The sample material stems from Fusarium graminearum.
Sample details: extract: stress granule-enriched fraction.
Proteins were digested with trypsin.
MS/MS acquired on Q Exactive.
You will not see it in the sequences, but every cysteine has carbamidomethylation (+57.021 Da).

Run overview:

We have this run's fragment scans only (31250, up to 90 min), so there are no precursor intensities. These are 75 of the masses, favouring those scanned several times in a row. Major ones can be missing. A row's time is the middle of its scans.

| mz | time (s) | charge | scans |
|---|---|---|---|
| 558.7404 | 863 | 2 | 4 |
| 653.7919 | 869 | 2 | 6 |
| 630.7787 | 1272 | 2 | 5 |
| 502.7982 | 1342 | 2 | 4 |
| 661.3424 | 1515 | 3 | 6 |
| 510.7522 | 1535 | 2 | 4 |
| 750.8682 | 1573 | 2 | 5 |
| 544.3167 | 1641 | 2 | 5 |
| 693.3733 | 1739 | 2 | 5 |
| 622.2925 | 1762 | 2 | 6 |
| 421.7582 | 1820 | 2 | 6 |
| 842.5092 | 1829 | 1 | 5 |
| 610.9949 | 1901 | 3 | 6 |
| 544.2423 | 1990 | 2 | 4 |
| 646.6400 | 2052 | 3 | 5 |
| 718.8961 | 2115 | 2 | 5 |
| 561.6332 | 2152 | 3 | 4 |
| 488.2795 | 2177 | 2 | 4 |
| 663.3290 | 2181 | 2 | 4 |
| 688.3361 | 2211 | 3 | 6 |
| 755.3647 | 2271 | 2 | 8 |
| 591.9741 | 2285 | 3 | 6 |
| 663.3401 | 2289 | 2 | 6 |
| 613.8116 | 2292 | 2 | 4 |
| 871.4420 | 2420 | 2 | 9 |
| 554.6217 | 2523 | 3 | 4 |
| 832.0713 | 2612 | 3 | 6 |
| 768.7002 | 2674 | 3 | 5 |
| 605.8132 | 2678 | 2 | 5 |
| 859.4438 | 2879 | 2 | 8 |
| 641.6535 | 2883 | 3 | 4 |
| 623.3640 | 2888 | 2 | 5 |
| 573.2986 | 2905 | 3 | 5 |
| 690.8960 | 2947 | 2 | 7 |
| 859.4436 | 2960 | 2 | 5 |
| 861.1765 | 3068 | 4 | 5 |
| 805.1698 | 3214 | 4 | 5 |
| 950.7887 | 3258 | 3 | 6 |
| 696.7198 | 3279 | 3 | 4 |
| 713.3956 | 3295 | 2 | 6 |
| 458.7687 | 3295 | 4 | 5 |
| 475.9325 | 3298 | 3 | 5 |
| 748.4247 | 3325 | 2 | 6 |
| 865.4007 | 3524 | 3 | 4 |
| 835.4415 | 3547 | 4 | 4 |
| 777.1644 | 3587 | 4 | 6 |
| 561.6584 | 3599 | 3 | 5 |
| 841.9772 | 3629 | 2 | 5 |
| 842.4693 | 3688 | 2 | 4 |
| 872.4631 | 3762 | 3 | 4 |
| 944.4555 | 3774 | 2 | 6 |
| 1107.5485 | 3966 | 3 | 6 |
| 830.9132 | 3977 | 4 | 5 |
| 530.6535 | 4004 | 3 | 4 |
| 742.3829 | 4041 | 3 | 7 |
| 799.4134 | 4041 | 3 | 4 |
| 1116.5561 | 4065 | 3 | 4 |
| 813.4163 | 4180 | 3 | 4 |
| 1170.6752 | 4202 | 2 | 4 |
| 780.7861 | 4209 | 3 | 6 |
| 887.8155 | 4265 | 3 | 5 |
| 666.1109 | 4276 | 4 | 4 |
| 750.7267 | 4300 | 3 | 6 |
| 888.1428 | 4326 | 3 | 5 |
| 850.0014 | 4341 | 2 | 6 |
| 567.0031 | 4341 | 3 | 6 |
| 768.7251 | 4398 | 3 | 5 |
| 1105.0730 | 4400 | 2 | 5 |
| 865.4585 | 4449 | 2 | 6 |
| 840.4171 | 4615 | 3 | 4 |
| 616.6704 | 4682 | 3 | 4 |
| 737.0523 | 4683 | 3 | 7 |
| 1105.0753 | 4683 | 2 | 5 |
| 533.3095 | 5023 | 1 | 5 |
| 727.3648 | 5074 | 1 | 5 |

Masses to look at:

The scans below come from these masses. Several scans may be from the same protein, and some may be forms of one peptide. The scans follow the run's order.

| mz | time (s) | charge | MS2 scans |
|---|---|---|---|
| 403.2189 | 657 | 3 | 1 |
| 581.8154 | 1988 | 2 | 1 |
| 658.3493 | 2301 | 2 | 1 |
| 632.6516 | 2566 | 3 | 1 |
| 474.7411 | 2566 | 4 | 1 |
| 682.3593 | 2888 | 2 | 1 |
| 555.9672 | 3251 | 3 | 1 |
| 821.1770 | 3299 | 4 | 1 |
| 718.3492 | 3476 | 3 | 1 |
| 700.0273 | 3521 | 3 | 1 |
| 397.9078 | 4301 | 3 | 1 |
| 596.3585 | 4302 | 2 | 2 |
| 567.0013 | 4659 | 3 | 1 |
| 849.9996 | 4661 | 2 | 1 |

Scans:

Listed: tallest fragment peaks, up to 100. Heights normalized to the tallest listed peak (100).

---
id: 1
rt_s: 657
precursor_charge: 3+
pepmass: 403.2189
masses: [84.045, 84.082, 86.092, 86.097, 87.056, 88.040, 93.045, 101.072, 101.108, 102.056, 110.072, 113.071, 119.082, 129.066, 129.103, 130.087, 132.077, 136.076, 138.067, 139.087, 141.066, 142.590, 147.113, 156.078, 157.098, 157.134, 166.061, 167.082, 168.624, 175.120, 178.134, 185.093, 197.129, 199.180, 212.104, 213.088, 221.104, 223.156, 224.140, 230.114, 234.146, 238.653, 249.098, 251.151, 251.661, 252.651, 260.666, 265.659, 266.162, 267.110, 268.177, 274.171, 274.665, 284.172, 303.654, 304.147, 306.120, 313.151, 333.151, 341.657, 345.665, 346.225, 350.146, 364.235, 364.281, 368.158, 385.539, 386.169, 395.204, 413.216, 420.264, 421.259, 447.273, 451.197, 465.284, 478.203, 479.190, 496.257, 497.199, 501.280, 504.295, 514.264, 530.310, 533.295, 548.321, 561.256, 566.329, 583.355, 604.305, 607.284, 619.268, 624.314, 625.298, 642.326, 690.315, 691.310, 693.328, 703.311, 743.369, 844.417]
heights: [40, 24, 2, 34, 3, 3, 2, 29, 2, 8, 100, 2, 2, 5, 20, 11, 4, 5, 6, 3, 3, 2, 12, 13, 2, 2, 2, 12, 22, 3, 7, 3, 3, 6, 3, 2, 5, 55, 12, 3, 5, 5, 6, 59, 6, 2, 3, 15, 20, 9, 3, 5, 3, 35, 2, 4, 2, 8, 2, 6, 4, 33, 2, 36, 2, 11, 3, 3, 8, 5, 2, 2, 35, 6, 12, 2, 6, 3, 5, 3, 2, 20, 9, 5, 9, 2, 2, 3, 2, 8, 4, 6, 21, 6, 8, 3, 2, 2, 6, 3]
First choice: HIITTQTEHK
Probability correct: 0.99
Lower-ranked matches: none
Source protein: cysteine desulfurase (FUG_LOCUS506498, A0A4U9EH72, Gibberella zeae)
Annotated peaks:
84.045 imm E-18
84.082 imm K-17
86.097 imm L/I
101.072 imm Q
101.108 imm K
102.056 imm E
110.072 imm H
129.103 y(1)-18
130.087 y(1)-17
142.590 y(2)^2
147.113 y(1)
212.104 int(TQ-18)
223.156 a(2)
224.140 b(4)-18^2
230.114 int(TQ)
249.098 int(EH-18)
251.151 b(2)
266.162 y(2)-18
267.110 int(EH)
274.665 b(5)-18^2
284.172 y(2)
313.151 y(5)-17^2
346.225 b(3)-18
350.146 int(TEH-18)
364.235 b(3)
368.158 int(TEH)
395.204 y(3)-18
413.216 y(3)
447.273 b(4)-18
465.284 b(4)
496.257 y(4)-18
514.264 y(4)
548.321 b(5)-18
566.329 b(5)
624.314 y(5)-18
625.298 y(5)-17
642.326 y(5)
743.369 y(6)
844.417 y(7)

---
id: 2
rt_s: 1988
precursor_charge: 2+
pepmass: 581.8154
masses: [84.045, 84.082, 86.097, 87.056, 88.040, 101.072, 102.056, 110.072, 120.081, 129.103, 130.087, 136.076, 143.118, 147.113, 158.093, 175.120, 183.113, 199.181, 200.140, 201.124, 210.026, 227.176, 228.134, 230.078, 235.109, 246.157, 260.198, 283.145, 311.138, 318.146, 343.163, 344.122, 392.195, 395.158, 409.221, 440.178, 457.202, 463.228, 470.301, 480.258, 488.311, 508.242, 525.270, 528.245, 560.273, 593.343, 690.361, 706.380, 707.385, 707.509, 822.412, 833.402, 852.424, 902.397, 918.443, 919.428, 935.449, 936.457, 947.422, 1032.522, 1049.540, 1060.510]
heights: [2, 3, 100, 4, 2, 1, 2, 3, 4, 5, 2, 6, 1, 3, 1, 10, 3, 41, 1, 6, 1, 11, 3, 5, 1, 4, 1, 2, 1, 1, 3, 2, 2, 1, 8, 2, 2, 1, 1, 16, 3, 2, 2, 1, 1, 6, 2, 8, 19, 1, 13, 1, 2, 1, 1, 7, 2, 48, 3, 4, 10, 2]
First choice: ILNDNLAYAR
Probability correct: 0.99
Lower-ranked matches: none
Source protein: Nucleolar protein 58 (FUG_LOCUS562325, A0A4E9ELD3, Gibberella zeae)
Annotated peaks:
86.097 imm L/I
87.056 imm N
88.040 imm D
136.076 imm Y
158.093 y(1)-17
175.120 y(1)
199.181 a(2)
200.140 int(LN-28)
227.176 b(2)
228.134 int(LN)
230.078 int(ND)
235.109 int(AY)
246.157 y(2)
343.163 int(LND)
344.122 int(NDN)
392.195 y(3)-17
409.221 y(3)
463.228 y(4)-17
480.258 y(4)
525.270 y(9)^2
593.343 y(5)
690.361 y(6)-17
707.385 y(6)
822.412 y(7)
918.443 y(8)-18
919.428 y(8)-17
936.457 y(8)
1032.522 y(9)-17
1049.540 y(9)

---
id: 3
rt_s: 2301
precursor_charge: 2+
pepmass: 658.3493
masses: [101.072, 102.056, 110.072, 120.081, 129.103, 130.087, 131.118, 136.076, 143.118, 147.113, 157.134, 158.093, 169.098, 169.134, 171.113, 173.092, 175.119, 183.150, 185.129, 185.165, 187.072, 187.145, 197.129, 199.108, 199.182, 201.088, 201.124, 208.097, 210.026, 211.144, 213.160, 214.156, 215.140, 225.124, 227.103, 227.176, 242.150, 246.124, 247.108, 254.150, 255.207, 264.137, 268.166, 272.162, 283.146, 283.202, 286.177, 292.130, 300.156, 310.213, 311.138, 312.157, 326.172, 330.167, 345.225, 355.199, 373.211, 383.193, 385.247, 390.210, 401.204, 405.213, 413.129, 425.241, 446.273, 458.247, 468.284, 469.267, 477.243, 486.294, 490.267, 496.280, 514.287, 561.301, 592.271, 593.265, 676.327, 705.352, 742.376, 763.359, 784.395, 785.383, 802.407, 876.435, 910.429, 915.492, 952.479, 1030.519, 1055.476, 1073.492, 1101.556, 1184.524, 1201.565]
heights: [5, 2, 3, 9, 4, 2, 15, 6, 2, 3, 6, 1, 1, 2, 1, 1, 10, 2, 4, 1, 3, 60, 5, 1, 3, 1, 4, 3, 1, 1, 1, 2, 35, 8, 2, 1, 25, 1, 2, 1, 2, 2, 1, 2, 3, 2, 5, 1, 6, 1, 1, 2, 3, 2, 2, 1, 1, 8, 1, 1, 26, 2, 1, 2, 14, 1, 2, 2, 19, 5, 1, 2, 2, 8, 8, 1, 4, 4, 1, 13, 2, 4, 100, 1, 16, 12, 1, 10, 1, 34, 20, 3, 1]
First choice: TLADIPLDSSQR
Probability correct: 0.99
Lower-ranked matches: none
Source protein: COP9 signalosome complex subunit 4 (FUG_LOCUS542003, A0A2H3FJL5, Gibberella zeae)
Annotated peaks:
101.072 imm Q
157.134 int(LA-28)
158.093 y(1)-17
175.119 y(1)
183.150 int(IP-28)
185.129 int(LA)
187.072 int(AD)
187.145 a(2)
197.129 b(2)-18
211.144 int(IP)
215.140 b(2)
268.166 b(3)-18
286.177 b(3)
300.156 int(LAD)
326.172 int(DIP)
373.211 a(4)
383.193 b(4)-18
390.210 y(3)
401.204 b(4)
458.247 y(8)^2
477.243 y(4)
486.294 a(5)
496.280 b(5)-18
514.287 b(5)
592.271 y(5)
705.352 y(6)
784.395 y(7)-18
785.383 y(7)-17
802.407 y(7)
915.492 y(8)
1030.519 y(9)
1101.556 y(10)

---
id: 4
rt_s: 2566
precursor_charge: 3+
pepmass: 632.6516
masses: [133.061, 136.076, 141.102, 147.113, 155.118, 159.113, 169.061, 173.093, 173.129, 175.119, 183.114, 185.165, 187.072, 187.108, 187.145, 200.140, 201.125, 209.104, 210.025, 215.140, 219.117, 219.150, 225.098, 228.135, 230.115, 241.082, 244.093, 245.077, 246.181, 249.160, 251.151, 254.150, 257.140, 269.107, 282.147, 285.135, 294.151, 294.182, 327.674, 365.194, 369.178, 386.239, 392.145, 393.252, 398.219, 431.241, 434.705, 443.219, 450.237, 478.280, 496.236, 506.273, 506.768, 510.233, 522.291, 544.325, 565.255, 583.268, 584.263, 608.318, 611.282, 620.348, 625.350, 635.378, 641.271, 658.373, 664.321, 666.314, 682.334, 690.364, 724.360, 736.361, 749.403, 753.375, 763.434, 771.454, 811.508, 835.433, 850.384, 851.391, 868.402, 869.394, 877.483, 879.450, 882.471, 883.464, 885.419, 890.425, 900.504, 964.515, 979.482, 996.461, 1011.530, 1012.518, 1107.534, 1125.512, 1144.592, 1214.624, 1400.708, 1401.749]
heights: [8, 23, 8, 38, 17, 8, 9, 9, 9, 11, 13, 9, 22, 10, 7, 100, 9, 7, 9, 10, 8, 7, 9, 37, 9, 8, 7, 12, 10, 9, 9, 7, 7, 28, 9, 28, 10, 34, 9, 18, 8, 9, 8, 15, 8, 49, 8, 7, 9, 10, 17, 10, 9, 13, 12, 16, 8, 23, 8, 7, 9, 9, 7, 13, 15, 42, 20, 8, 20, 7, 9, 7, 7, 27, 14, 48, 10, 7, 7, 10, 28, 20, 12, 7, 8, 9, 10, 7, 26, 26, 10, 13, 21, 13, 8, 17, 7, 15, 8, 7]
First choice: NIMHSVADQELNLHFK
Probability correct: 0.99
Lower-ranked matches: none
Source protein: COP9 signalosome complex subunit 4 (FUG_LOCUS542003, A0A2H3FJL5, Gibberella zeae)
Annotated peaks:
147.113 y(1)
159.113 int(SV-28)
187.108 int(SV)
200.140 a(2)
225.098 int(HS)
228.135 b(2)
244.093 int(DQ)
251.151 int(LH)
257.140 int(HF-28)
269.107 int(MH)
285.135 int(HF)
294.182 y(2)
365.194 int(NLH)
398.219 int(LHF)
431.241 y(3)
434.705 b(8)^2
478.280 int(LNLH)
496.236 b(4)
506.273 y(8)-17^2
544.325 y(4)
565.255 b(5)-18
583.268 b(5)
611.282 b(11)-17^2
658.373 y(5)
664.321 b(6)-18
682.334 b(6)
724.360 b(13)-18^2
753.375 b(7)
771.454 y(6)
850.384 b(8)-18
868.402 b(8)
883.464 y(7)-17
900.504 y(7)
996.461 b(9)
1011.530 y(8)-17
1125.512 b(10)
1214.624 y(10)
1400.708 y(12)
Probably mixed in: EGLSNQLEFVK (2+, m/z 632.33): b(2) 187.072, y(2) 246.181, y(3) 393.252, y(4) 522.291, y(5) 635.378, y(6) 763.434, y(7) 877.483, y(8) 964.515

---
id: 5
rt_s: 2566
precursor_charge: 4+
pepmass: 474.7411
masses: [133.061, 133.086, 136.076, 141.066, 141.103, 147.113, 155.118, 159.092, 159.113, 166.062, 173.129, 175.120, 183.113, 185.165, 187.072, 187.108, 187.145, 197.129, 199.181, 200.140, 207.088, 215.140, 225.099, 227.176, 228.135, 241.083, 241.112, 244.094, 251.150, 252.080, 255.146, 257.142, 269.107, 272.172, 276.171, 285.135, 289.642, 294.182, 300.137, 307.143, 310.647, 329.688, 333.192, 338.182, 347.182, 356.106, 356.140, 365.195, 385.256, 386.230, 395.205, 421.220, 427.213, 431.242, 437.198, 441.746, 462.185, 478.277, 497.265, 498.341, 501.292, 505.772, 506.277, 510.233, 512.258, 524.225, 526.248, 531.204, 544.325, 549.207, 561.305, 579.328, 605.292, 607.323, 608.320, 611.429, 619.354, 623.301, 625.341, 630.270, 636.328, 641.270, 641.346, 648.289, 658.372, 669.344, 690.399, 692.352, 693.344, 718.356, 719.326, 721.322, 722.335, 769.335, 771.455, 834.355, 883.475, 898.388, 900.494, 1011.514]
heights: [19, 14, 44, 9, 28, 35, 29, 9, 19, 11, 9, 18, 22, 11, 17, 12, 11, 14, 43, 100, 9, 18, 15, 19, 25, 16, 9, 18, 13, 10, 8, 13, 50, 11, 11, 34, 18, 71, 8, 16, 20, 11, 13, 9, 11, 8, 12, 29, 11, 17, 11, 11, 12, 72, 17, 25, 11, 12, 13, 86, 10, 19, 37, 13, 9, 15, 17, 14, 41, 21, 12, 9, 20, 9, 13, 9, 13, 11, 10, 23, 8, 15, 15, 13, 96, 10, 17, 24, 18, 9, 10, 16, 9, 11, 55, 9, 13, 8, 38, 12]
The same neutral mass as scan 4, in a different charge state and at about the same time. The peaks in common include scan 4's b(2), y(1), y(2), y(3), y(4), y(5), y(6) and y(7).
First choice: NIMHSVADQELNLHFK
Probability correct: 0.99
Lower-ranked matches: none
Source protein: COP9 signalosome complex subunit 4 (FUG_LOCUS542003, A0A2H3FJL5, Gibberella zeae)
Annotated peaks:
147.113 y(1)
200.140 a(2)
228.135 b(2)
276.171 y(2)-18
294.182 y(2)
329.688 y(5)^2
356.140 int(MHS)
365.195 int(NLH)
386.230 y(6)^2
395.205 int(HSVA)
431.242 y(3)
441.746 y(7)-18^2
478.277 int(LNLH)
505.772 y(8)-18^2
544.325 y(4)
641.346 y(5)-17
658.372 y(5)
692.352 y(12)-17^2
771.455 y(6)
883.475 y(7)-17
900.494 y(7)

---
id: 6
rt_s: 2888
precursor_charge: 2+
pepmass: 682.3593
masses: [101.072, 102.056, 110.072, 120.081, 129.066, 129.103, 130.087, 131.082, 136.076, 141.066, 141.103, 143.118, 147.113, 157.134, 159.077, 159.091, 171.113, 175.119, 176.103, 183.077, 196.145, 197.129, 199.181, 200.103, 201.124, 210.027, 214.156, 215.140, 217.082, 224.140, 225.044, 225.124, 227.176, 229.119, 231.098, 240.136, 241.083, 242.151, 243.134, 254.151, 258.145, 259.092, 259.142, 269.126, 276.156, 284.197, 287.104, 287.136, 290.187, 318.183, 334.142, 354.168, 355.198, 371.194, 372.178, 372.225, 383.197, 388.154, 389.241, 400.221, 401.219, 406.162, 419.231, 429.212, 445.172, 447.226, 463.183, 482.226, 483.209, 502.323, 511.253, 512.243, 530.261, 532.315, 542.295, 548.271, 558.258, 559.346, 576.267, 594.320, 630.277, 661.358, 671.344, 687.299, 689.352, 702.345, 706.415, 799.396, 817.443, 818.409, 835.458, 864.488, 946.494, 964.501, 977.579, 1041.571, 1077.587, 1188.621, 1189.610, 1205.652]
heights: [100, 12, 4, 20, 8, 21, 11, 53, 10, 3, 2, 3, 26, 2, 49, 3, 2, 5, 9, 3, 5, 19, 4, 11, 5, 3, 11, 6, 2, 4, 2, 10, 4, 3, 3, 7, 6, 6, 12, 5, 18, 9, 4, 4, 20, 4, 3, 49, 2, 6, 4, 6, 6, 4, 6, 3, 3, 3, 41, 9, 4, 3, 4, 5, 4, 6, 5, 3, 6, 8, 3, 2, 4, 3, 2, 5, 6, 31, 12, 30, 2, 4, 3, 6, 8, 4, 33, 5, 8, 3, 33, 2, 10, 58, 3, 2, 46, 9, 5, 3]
First choice: SAQLEEFGILEK
Probability correct: 0.99
Lower-ranked matches: none
Source protein: COP9 signalosome complex subunit 4 (FUG_LOCUS542003, A0A2H3FJL5, Gibberella zeae)
Annotated peaks:
101.072 imm Q
102.056 imm E
120.081 imm F
129.103 y(1)-18
130.087 y(1)-17
131.082 a(2)
141.066 b(2)-18
143.118 int(GI-28)
147.113 y(1)
159.077 b(2)
171.113 int(GI)
199.181 int(IL-28)
200.103 int(AQ)
214.156 int(QL-28)
215.140 int(LE-28)
225.124 int(LE-18)
227.176 int(IL)
231.098 int(EE-28)
241.083 int(EE-18)
242.151 int(QL)
243.134 int(LE)
258.145 y(2)-18
259.092 int(EE)
259.142 a(3)
269.126 b(3)-18
276.156 y(2)
284.197 int(GIL)
287.136 b(3)
318.183 int(FGI)
334.142 int(EFG)
354.168 int(LEE-18)
371.194 int(QLE)
372.178 int(LEE)
372.225 a(4)
383.197 b(4)-17
388.154 int(EEF-18)
389.241 y(3)
400.221 b(4)
406.162 int(EEF)
447.226 int(EFGI)
463.183 int(EEFG)
502.323 y(4)
511.253 b(5)-18
559.346 y(5)
594.320 y(10)-18^2
706.415 y(6)
817.443 y(7)-18
835.458 y(7)
946.494 y(8)-18
964.501 y(8)
1077.587 y(9)
1188.621 y(10)-17
1205.652 y(10)

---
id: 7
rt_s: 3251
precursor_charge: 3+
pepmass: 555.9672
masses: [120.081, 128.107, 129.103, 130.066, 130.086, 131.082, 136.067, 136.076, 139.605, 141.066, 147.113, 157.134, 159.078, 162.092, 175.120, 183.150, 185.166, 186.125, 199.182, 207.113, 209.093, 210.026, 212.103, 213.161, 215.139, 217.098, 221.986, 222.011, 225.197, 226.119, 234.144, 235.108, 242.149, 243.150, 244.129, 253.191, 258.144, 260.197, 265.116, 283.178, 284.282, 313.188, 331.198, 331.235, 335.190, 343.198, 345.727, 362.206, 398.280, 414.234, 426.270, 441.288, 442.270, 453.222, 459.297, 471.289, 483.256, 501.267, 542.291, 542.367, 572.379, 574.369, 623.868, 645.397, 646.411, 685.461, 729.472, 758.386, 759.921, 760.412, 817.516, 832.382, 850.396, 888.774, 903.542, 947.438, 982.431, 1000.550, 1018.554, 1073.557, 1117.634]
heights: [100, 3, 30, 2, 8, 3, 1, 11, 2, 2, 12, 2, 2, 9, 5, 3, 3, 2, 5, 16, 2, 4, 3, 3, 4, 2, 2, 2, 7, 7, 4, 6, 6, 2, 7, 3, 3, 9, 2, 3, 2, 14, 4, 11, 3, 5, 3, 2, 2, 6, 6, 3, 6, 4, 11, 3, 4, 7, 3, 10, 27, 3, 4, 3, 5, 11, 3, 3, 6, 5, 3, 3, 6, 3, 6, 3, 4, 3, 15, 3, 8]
First choice: FSADKVDSMIIQAIK
Probability correct: 0.99
Lower-ranked matches: none
Source protein: Nucleolar protein 58 (FUG_LOCUS562325, A0A4E9ELD3, Gibberella zeae)
Annotated peaks:
120.081 imm F
129.103 y(1)-18
130.086 y(1)-17
131.082 int(SA-28)
141.066 int(SA-18)
147.113 y(1)
159.078 int(SA)
207.113 a(2)
217.098 b(2)-18
235.108 b(2)
242.149 int(IQ)
243.150 int(IQ) isotope
244.129 int(DK)
260.197 y(2)
313.188 int(IQA)
331.235 y(3)
343.198 int(DKV)
414.234 int(ADKV)
426.270 int(IIQA)
442.270 y(4)-17
459.297 y(4)
501.267 y(9)-17^2
572.379 y(5)
685.461 y(6)
759.921 y(14)^2
832.382 b(8)-18
850.396 b(8)
903.542 y(8)
1000.550 y(9)-18
1018.554 y(9)
1117.634 y(10)

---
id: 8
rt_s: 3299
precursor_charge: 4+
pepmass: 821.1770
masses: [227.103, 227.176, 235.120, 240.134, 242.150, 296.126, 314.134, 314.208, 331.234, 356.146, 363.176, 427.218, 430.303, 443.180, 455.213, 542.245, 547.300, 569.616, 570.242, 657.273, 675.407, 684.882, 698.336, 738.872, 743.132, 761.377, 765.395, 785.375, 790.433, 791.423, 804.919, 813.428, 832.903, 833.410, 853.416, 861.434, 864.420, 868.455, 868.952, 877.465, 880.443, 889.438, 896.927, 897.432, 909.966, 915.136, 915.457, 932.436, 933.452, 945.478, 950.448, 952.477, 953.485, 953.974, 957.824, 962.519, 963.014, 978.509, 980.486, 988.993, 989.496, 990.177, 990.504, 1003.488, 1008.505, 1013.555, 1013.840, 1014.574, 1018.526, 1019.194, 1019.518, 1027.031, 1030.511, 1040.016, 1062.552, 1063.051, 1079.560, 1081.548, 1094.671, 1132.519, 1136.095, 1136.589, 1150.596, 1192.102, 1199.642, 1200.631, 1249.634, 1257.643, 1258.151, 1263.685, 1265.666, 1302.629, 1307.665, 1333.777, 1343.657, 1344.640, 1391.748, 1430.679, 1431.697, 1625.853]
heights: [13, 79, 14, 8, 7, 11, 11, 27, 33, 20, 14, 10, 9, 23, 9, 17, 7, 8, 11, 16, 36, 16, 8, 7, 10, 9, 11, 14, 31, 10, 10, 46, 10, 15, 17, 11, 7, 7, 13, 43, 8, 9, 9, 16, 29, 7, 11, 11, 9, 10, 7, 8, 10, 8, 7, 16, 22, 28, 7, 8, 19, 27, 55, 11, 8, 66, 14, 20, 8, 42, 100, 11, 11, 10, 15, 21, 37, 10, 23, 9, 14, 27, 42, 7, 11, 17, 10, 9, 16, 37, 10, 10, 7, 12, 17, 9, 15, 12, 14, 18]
First choice: LLSPEEVDKFAEGLQPHQLATTSDGSTVLAK
Probability correct: 0.99
Lower-ranked matches: none
Source protein: COP9 signalosome complex subunit 4 (FUG_LOCUS542003, A0A2H3FJL5, Gibberella zeae)
Annotated peaks:
227.176 b(2)
296.126 int(SPE-18)
314.134 int(SPE)
314.208 b(3)
331.234 y(3)
356.146 int(PEE)
363.176 int(QPH)
427.218 int(LSPE)
430.303 y(4)
443.180 int(SPEE)
455.213 int(PEEV)
547.300 int(PHQLA)
570.242 int(PEEVD)
675.407 y(7)
698.336 int(PEEVDK)
790.433 y(8)
804.919 y(16)-17^2
813.428 y(16)^2
868.455 b(16)-18^2
868.952 b(16)-17^2
877.465 y(9)
957.824 y(27)^3
962.519 y(19)^2
963.014 y(19)^2 isotope
978.509 y(10)
990.177 y(28)^3
990.504 y(28)^3 isotope
1018.526 y(20)-17^2
1019.194 y(29)^3
1027.031 y(20)^2
1062.552 y(21)^2
1063.051 y(21)^2 isotope
1079.560 y(11)
1136.095 y(22)^2
1136.589 y(22)^2 isotope
1150.596 y(12)
1257.643 y(24)^2
1258.151 y(24)^2 isotope
1263.685 y(13)
1391.748 y(14)
1625.853 y(16)

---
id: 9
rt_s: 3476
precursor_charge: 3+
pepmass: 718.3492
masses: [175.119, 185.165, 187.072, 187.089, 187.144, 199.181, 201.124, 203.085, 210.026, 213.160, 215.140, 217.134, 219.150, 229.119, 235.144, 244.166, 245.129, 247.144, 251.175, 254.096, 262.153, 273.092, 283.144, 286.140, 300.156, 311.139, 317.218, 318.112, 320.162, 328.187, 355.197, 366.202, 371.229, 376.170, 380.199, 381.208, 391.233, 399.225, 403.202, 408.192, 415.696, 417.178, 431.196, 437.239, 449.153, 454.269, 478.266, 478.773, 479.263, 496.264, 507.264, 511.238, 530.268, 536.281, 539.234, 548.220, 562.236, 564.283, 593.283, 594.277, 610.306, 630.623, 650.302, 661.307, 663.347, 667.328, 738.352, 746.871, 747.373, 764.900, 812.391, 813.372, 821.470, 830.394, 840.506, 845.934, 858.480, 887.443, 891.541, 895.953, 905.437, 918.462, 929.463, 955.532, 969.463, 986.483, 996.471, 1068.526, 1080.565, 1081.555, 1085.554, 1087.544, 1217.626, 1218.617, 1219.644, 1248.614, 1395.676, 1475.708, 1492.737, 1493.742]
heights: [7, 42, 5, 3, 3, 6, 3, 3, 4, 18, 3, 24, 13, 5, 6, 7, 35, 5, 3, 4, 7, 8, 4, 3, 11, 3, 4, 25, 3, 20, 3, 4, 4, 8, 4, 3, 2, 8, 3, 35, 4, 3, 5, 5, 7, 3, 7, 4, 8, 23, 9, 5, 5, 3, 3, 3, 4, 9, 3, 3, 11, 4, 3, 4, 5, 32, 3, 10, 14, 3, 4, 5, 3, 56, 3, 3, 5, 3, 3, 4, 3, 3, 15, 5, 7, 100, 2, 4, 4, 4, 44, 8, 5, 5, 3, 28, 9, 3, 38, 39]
First choice: VLDAMMPFYVGVYGNPHSR
Probability correct: 0.99
Lower-ranked matches: none
Source protein: cysteine desulfurase (FUG_LOCUS506498, A0A4U9EH72, Gibberella zeae)
Annotated peaks:
175.119 y(1)
185.165 a(2)
187.072 int(DA)
201.124 int(LD-28)
203.085 int(AM)
213.160 b(2)
217.134 int(PF-28)
229.119 int(LD)
245.129 int(PF)
262.153 y(2)
283.144 int(FY-28)
300.156 int(LDA)
311.139 int(FY)
318.112 int(DAM)
320.162 int(YVG)
328.187 b(3)
371.229 a(4)
376.170 int(MPF)
399.225 b(4)
408.192 int(PFY)
415.696 y(7)^2
431.196 int(LDAM)
449.153 int(DAMM)
496.264 y(4)
507.264 int(PFYV)
530.268 b(5)
539.234 int(MPFY)
564.283 int(PFYVG)
593.283 y(5)-17
610.306 y(5)
650.302 y(6)-17
661.307 b(6)
663.347 int(PFYVGV)
667.328 y(6)
738.352 y(13)-17^2
746.871 y(13)^2
747.373 y(13)^2 isotope
812.391 y(14)^2
813.372 y(7)-17
830.394 y(7)
905.437 b(8)
929.463 y(8)
969.463 y(9)-17
986.483 y(9)
1068.526 y(10)-17
1085.554 y(10)
1248.614 y(11)
1395.676 y(12)
1475.708 y(13)-17
1492.737 y(13)
1493.742 y(13) isotope

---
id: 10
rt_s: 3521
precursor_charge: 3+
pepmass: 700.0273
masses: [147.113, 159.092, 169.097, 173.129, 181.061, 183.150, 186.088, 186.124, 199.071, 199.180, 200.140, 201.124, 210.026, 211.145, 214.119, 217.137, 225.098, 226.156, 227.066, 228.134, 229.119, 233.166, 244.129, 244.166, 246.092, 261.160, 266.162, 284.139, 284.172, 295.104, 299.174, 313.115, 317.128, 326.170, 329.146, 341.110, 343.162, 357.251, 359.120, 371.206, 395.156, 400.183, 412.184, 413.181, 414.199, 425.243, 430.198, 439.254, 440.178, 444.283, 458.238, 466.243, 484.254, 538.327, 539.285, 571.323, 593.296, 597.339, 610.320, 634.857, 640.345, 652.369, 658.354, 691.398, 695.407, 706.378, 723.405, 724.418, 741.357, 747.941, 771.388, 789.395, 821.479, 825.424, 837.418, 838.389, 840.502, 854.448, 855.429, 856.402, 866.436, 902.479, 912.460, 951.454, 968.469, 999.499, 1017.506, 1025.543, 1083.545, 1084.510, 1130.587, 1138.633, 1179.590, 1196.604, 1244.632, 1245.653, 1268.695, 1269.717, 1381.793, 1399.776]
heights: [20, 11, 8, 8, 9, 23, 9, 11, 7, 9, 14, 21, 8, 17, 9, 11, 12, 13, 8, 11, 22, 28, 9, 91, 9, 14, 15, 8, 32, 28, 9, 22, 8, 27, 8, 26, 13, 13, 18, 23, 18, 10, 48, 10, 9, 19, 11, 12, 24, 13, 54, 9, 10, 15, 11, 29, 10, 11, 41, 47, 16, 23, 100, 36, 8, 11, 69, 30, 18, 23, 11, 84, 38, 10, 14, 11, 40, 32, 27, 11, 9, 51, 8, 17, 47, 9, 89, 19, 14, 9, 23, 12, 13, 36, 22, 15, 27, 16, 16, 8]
First choice: IPLDVNAMNIDLMSISSHK
Probability correct: 0.99
Lower-ranked matches: none
Source protein: cysteine desulfurase (FUG_LOCUS506498, A0A4U9EH72, Gibberella zeae)
Annotated peaks:
147.113 y(1)
173.129 int(SI-28)
183.150 a(2)
186.088 int(NA)
186.124 int(VN-28)
200.140 int(NI-28)
201.124 int(SI)
211.145 b(2)
214.119 int(VN)
225.098 int(SH)
228.134 int(NI)
229.119 int(LD)
246.092 int(MN)
266.162 y(2)-18
284.172 y(2)
317.128 int(NAM)
326.170 int(PLD)
329.146 int(DVN)
343.162 int(NID)
371.206 y(3)
400.183 int(DVNA)
425.243 int(PLDV)
439.254 b(4)
458.238 y(4)
538.327 b(5)
539.285 int(PLDVN)
571.323 y(5)
610.320 int(PLDVNA)
640.345 y(6)-18
652.369 b(6)
658.354 y(6)
695.407 a(7)
706.378 b(7)-17
723.405 b(7)
771.388 y(7)-18
789.395 y(7)
837.418 b(8)-17
854.448 b(8)
902.479 y(8)
951.454 b(9)-17
999.499 y(9)-18
1017.506 y(9)
1130.587 y(10)
1196.604 b(11)
1244.632 y(11)

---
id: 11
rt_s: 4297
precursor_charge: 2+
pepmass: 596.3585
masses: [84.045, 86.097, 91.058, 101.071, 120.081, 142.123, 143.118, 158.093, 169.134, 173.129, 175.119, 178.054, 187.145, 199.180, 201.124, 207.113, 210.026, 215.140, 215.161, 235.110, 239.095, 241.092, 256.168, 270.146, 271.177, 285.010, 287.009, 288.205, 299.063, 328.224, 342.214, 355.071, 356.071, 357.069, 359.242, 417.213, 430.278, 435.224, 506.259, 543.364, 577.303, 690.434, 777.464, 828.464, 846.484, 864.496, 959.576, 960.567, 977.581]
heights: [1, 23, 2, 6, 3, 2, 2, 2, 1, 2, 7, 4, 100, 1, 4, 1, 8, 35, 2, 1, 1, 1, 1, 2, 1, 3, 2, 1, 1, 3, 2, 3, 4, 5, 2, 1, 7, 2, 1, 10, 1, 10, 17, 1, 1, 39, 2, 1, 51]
First choice: TILSSFIAALR
Probability correct: 0.99
Lower-ranked matches: none
Source protein: COP9 signalosome complex subunit 4 (FUG_LOCUS542003, A0A2H3FJL5, Gibberella zeae)
Annotated peaks:
86.097 imm L/I
120.081 imm F
158.093 y(1)-17
173.129 int(LS-28)
175.119 y(1)
187.145 a(2)
201.124 int(LS)
207.113 int(SF-28)
215.140 b(2)
235.110 int(SF)
256.168 int(IAA)
271.177 y(2)-17
288.205 y(2)
328.224 b(3)
342.214 y(3)-17
359.242 y(3)
430.278 y(4)
435.224 int(LSSF)
543.364 y(5)
690.434 y(6)
777.464 y(7)
846.484 y(8)-18
864.496 y(8)
959.576 y(9)-18
977.581 y(9)

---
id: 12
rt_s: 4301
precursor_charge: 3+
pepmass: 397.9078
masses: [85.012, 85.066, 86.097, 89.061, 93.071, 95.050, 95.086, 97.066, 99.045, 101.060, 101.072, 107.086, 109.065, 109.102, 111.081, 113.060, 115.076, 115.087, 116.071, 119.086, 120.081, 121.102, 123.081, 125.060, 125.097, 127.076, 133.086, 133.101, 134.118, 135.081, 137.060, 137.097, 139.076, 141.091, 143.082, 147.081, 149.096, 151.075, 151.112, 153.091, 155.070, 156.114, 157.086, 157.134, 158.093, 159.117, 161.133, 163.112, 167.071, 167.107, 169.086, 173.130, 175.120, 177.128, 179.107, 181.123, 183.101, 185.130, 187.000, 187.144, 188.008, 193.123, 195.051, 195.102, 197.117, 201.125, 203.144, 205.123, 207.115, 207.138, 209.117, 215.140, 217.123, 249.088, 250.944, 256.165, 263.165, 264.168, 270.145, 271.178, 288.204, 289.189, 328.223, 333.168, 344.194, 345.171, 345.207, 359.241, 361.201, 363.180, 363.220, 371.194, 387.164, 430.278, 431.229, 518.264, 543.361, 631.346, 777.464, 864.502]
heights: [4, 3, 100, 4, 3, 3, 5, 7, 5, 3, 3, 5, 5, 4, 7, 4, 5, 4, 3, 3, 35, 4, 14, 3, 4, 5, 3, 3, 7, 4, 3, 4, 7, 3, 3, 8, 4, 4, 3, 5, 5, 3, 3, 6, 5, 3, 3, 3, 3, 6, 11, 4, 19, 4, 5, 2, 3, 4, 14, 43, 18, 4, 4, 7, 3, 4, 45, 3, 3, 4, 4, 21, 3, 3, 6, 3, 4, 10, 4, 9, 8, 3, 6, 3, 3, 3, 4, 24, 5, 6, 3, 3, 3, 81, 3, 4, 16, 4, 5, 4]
Same neutral mass as scan 11, at another charge and at about the same time. Recurring here: scan 11's b(3), y(1), y(2), y(3), y(4), y(5), y(7) and y(8).
First choice: TILSSFIAALR
Probability correct: 0.99
Lower-ranked matches: none
Source protein: COP9 signalosome complex subunit 4 (FUG_LOCUS542003, A0A2H3FJL5, Gibberella zeae)
Annotated peaks:
86.097 imm L/I
115.087 int(AA-28)
120.081 imm F
143.082 int(AA)
157.134 int(IA-28)
158.093 y(1)-17
173.130 int(LS-28)
175.120 y(1)
185.130 int(IA)
187.144 a(2)
201.125 int(LS)
215.140 b(2)
256.165 int(IAA)
271.178 y(2)-17
288.204 y(2)
328.223 b(3)
359.241 y(3)
430.278 y(4)
543.361 y(5)
631.346 b(6)-18
777.464 y(7)
864.502 y(8)

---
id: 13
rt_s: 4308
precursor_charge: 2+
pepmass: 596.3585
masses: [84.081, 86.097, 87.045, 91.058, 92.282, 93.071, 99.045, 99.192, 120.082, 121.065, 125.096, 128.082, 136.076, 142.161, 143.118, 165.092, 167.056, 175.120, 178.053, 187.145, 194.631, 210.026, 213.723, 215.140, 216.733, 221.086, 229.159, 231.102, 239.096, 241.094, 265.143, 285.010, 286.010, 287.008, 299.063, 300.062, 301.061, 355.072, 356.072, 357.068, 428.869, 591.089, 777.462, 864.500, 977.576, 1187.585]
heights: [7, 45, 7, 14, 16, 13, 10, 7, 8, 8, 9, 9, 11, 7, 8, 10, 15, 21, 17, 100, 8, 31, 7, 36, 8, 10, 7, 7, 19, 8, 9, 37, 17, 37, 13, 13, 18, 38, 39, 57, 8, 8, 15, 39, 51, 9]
The same precursor as scan 11 and at about the same time. Recurring here: scan 11's b(2), y(1), y(7), y(8) and y(9).
First choice: TILSSFIAALR
Probability correct: 0.90
Lower-ranked matches: none
Source protein: COP9 signalosome complex subunit 4 (FUG_LOCUS542003, A0A2H3FJL5, Gibberella zeae)
Annotated peaks:
86.097 imm L/I
120.082 imm F
175.120 y(1)
187.145 a(2)
215.140 b(2)
777.462 y(7)
864.500 y(8)
977.576 y(9)

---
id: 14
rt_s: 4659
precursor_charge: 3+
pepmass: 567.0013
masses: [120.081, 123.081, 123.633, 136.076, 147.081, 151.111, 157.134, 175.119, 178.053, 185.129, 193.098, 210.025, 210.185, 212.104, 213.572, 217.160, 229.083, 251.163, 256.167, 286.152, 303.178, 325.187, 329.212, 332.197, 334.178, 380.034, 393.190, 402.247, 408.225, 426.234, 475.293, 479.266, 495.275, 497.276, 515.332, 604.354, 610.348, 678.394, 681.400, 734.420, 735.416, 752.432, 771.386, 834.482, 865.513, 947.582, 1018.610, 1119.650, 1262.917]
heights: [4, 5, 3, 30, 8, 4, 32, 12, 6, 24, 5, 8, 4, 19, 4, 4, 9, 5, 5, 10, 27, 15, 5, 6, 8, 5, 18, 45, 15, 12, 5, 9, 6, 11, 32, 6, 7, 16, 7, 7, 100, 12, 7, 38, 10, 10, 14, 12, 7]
First choice: AIAPNLTALVGYLVGAR
Probability correct: 0.99
Lower-ranked matches: none
Source protein: Nucleolar protein 58 (FUG_LOCUS562325, A0A4E9ELD3, Gibberella zeae)
Annotated peaks:
136.076 imm Y
157.134 a(2)
175.119 y(1)
185.129 b(2)
212.104 int(PN)
256.167 b(3)
286.152 y(3)-17
303.178 y(3)
325.187 int(PNL)
334.178 int(GYL)
402.247 y(4)
426.234 int(PNLT)
497.276 int(PNLTA)
515.332 y(5)
678.394 y(6)
681.400 b(7)
734.420 b(8)-18
735.416 y(7)
752.432 b(8)
834.482 y(8)
865.513 b(9)
947.582 y(9)
1018.610 y(10)
1119.650 y(11)

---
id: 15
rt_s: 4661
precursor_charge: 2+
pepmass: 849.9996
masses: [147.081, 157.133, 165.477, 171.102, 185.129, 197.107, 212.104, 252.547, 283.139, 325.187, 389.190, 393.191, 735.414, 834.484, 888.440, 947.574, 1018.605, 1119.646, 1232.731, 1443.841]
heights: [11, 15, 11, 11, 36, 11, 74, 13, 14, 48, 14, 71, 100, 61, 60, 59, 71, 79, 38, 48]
The same neutral mass as scan 14, in a different charge state and at about the same time. Shared peaks include scan 14's b(2), y(7), y(8), y(9), y(10) and y(11).
First choice: AIAPNLTALVGYLVGAR
Probability correct: 0.99
Lower-ranked matches: none
Source protein: Nucleolar protein 58 (FUG_LOCUS562325, A0A4E9ELD3, Gibberella zeae)
Annotated peaks:
157.133 a(2)
185.129 b(2)
212.104 int(PN)
283.139 int(APN)
325.187 int(PNL)
735.414 y(7)
834.484 y(8)
947.574 y(9)
1018.605 y(10)
1119.646 y(11)
1232.731 y(12)
1443.841 y(14)

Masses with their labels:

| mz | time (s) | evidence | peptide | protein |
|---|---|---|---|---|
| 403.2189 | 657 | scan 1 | HIITTQTEHK | cysteine desulfurase (A0A4U9EH72) |
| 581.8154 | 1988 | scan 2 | ILNDNLAYAR | Nucleolar protein 58 (A0A4E9ELD3) |
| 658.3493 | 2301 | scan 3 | TLADIPLDSSQR | COP9 signalosome complex subunit 4 (A0A2H3FJL5) |
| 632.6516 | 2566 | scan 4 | NIMHSVADQELNLHFK | COP9 signalosome complex subunit 4 (A0A2H3FJL5) |
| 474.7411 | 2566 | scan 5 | NIMHSVADQELNLHFK | COP9 signalosome complex subunit 4 (A0A2H3FJL5) |
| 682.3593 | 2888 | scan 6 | SAQLEEFGILEK | COP9 signalosome complex subunit 4 (A0A2H3FJL5) |
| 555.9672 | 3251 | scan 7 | FSADKVDSMIIQAIK | Nucleolar protein 58 (A0A4E9ELD3) |
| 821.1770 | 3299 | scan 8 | LLSPEEVDKFAEGLQPHQLATTSDGSTVLAK | COP9 signalosome complex subunit 4 (A0A2H3FJL5) |
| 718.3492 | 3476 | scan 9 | VLDAMMPFYVGVYGNPHSR | cysteine desulfurase (A0A4U9EH72) |
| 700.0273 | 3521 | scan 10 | IPLDVNAMNIDLMSISSHK | cysteine desulfurase (A0A4U9EH72) |
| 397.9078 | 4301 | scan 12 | TILSSFIAALR | COP9 signalosome complex subunit 4 (A0A2H3FJL5) |
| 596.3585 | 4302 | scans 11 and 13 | TILSSFIAALR | COP9 signalosome complex subunit 4 (A0A2H3FJL5) |
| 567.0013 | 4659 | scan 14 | AIAPNLTALVGYLVGAR | Nucleolar protein 58 (A0A4E9ELD3) |
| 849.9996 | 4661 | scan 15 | AIAPNLTALVGYLVGAR | Nucleolar protein 58 (A0A4E9ELD3) |

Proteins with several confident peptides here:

- Scans 1, 9 and 10: 3 peptides of cysteine desulfurase (FUG_LOCUS506498, A0A4U9EH72, Gibberella zeae). These scans cover residues 153-171, 230-239 and 322-340 of its 538 residues.
- Scans 2, 7, 14 and 15: 3 peptides of Nucleolar protein 58 (FUG_LOCUS562325, A0A4E9ELD3, Gibberella zeae). These scans cover residues 188-202, 232-241 and 316-332 of its 628 residues.
- Scans 3, 4, 5, 6, 8, 11, 12 and 13: 5 peptides of COP9 signalosome complex subunit 4 (FUG_LOCUS542003, A0A2H3FJL5, Gibberella zeae). These scans cover residues 63-73, 128-139, 175-190, 257-268 and 274-304 of its 420 residues.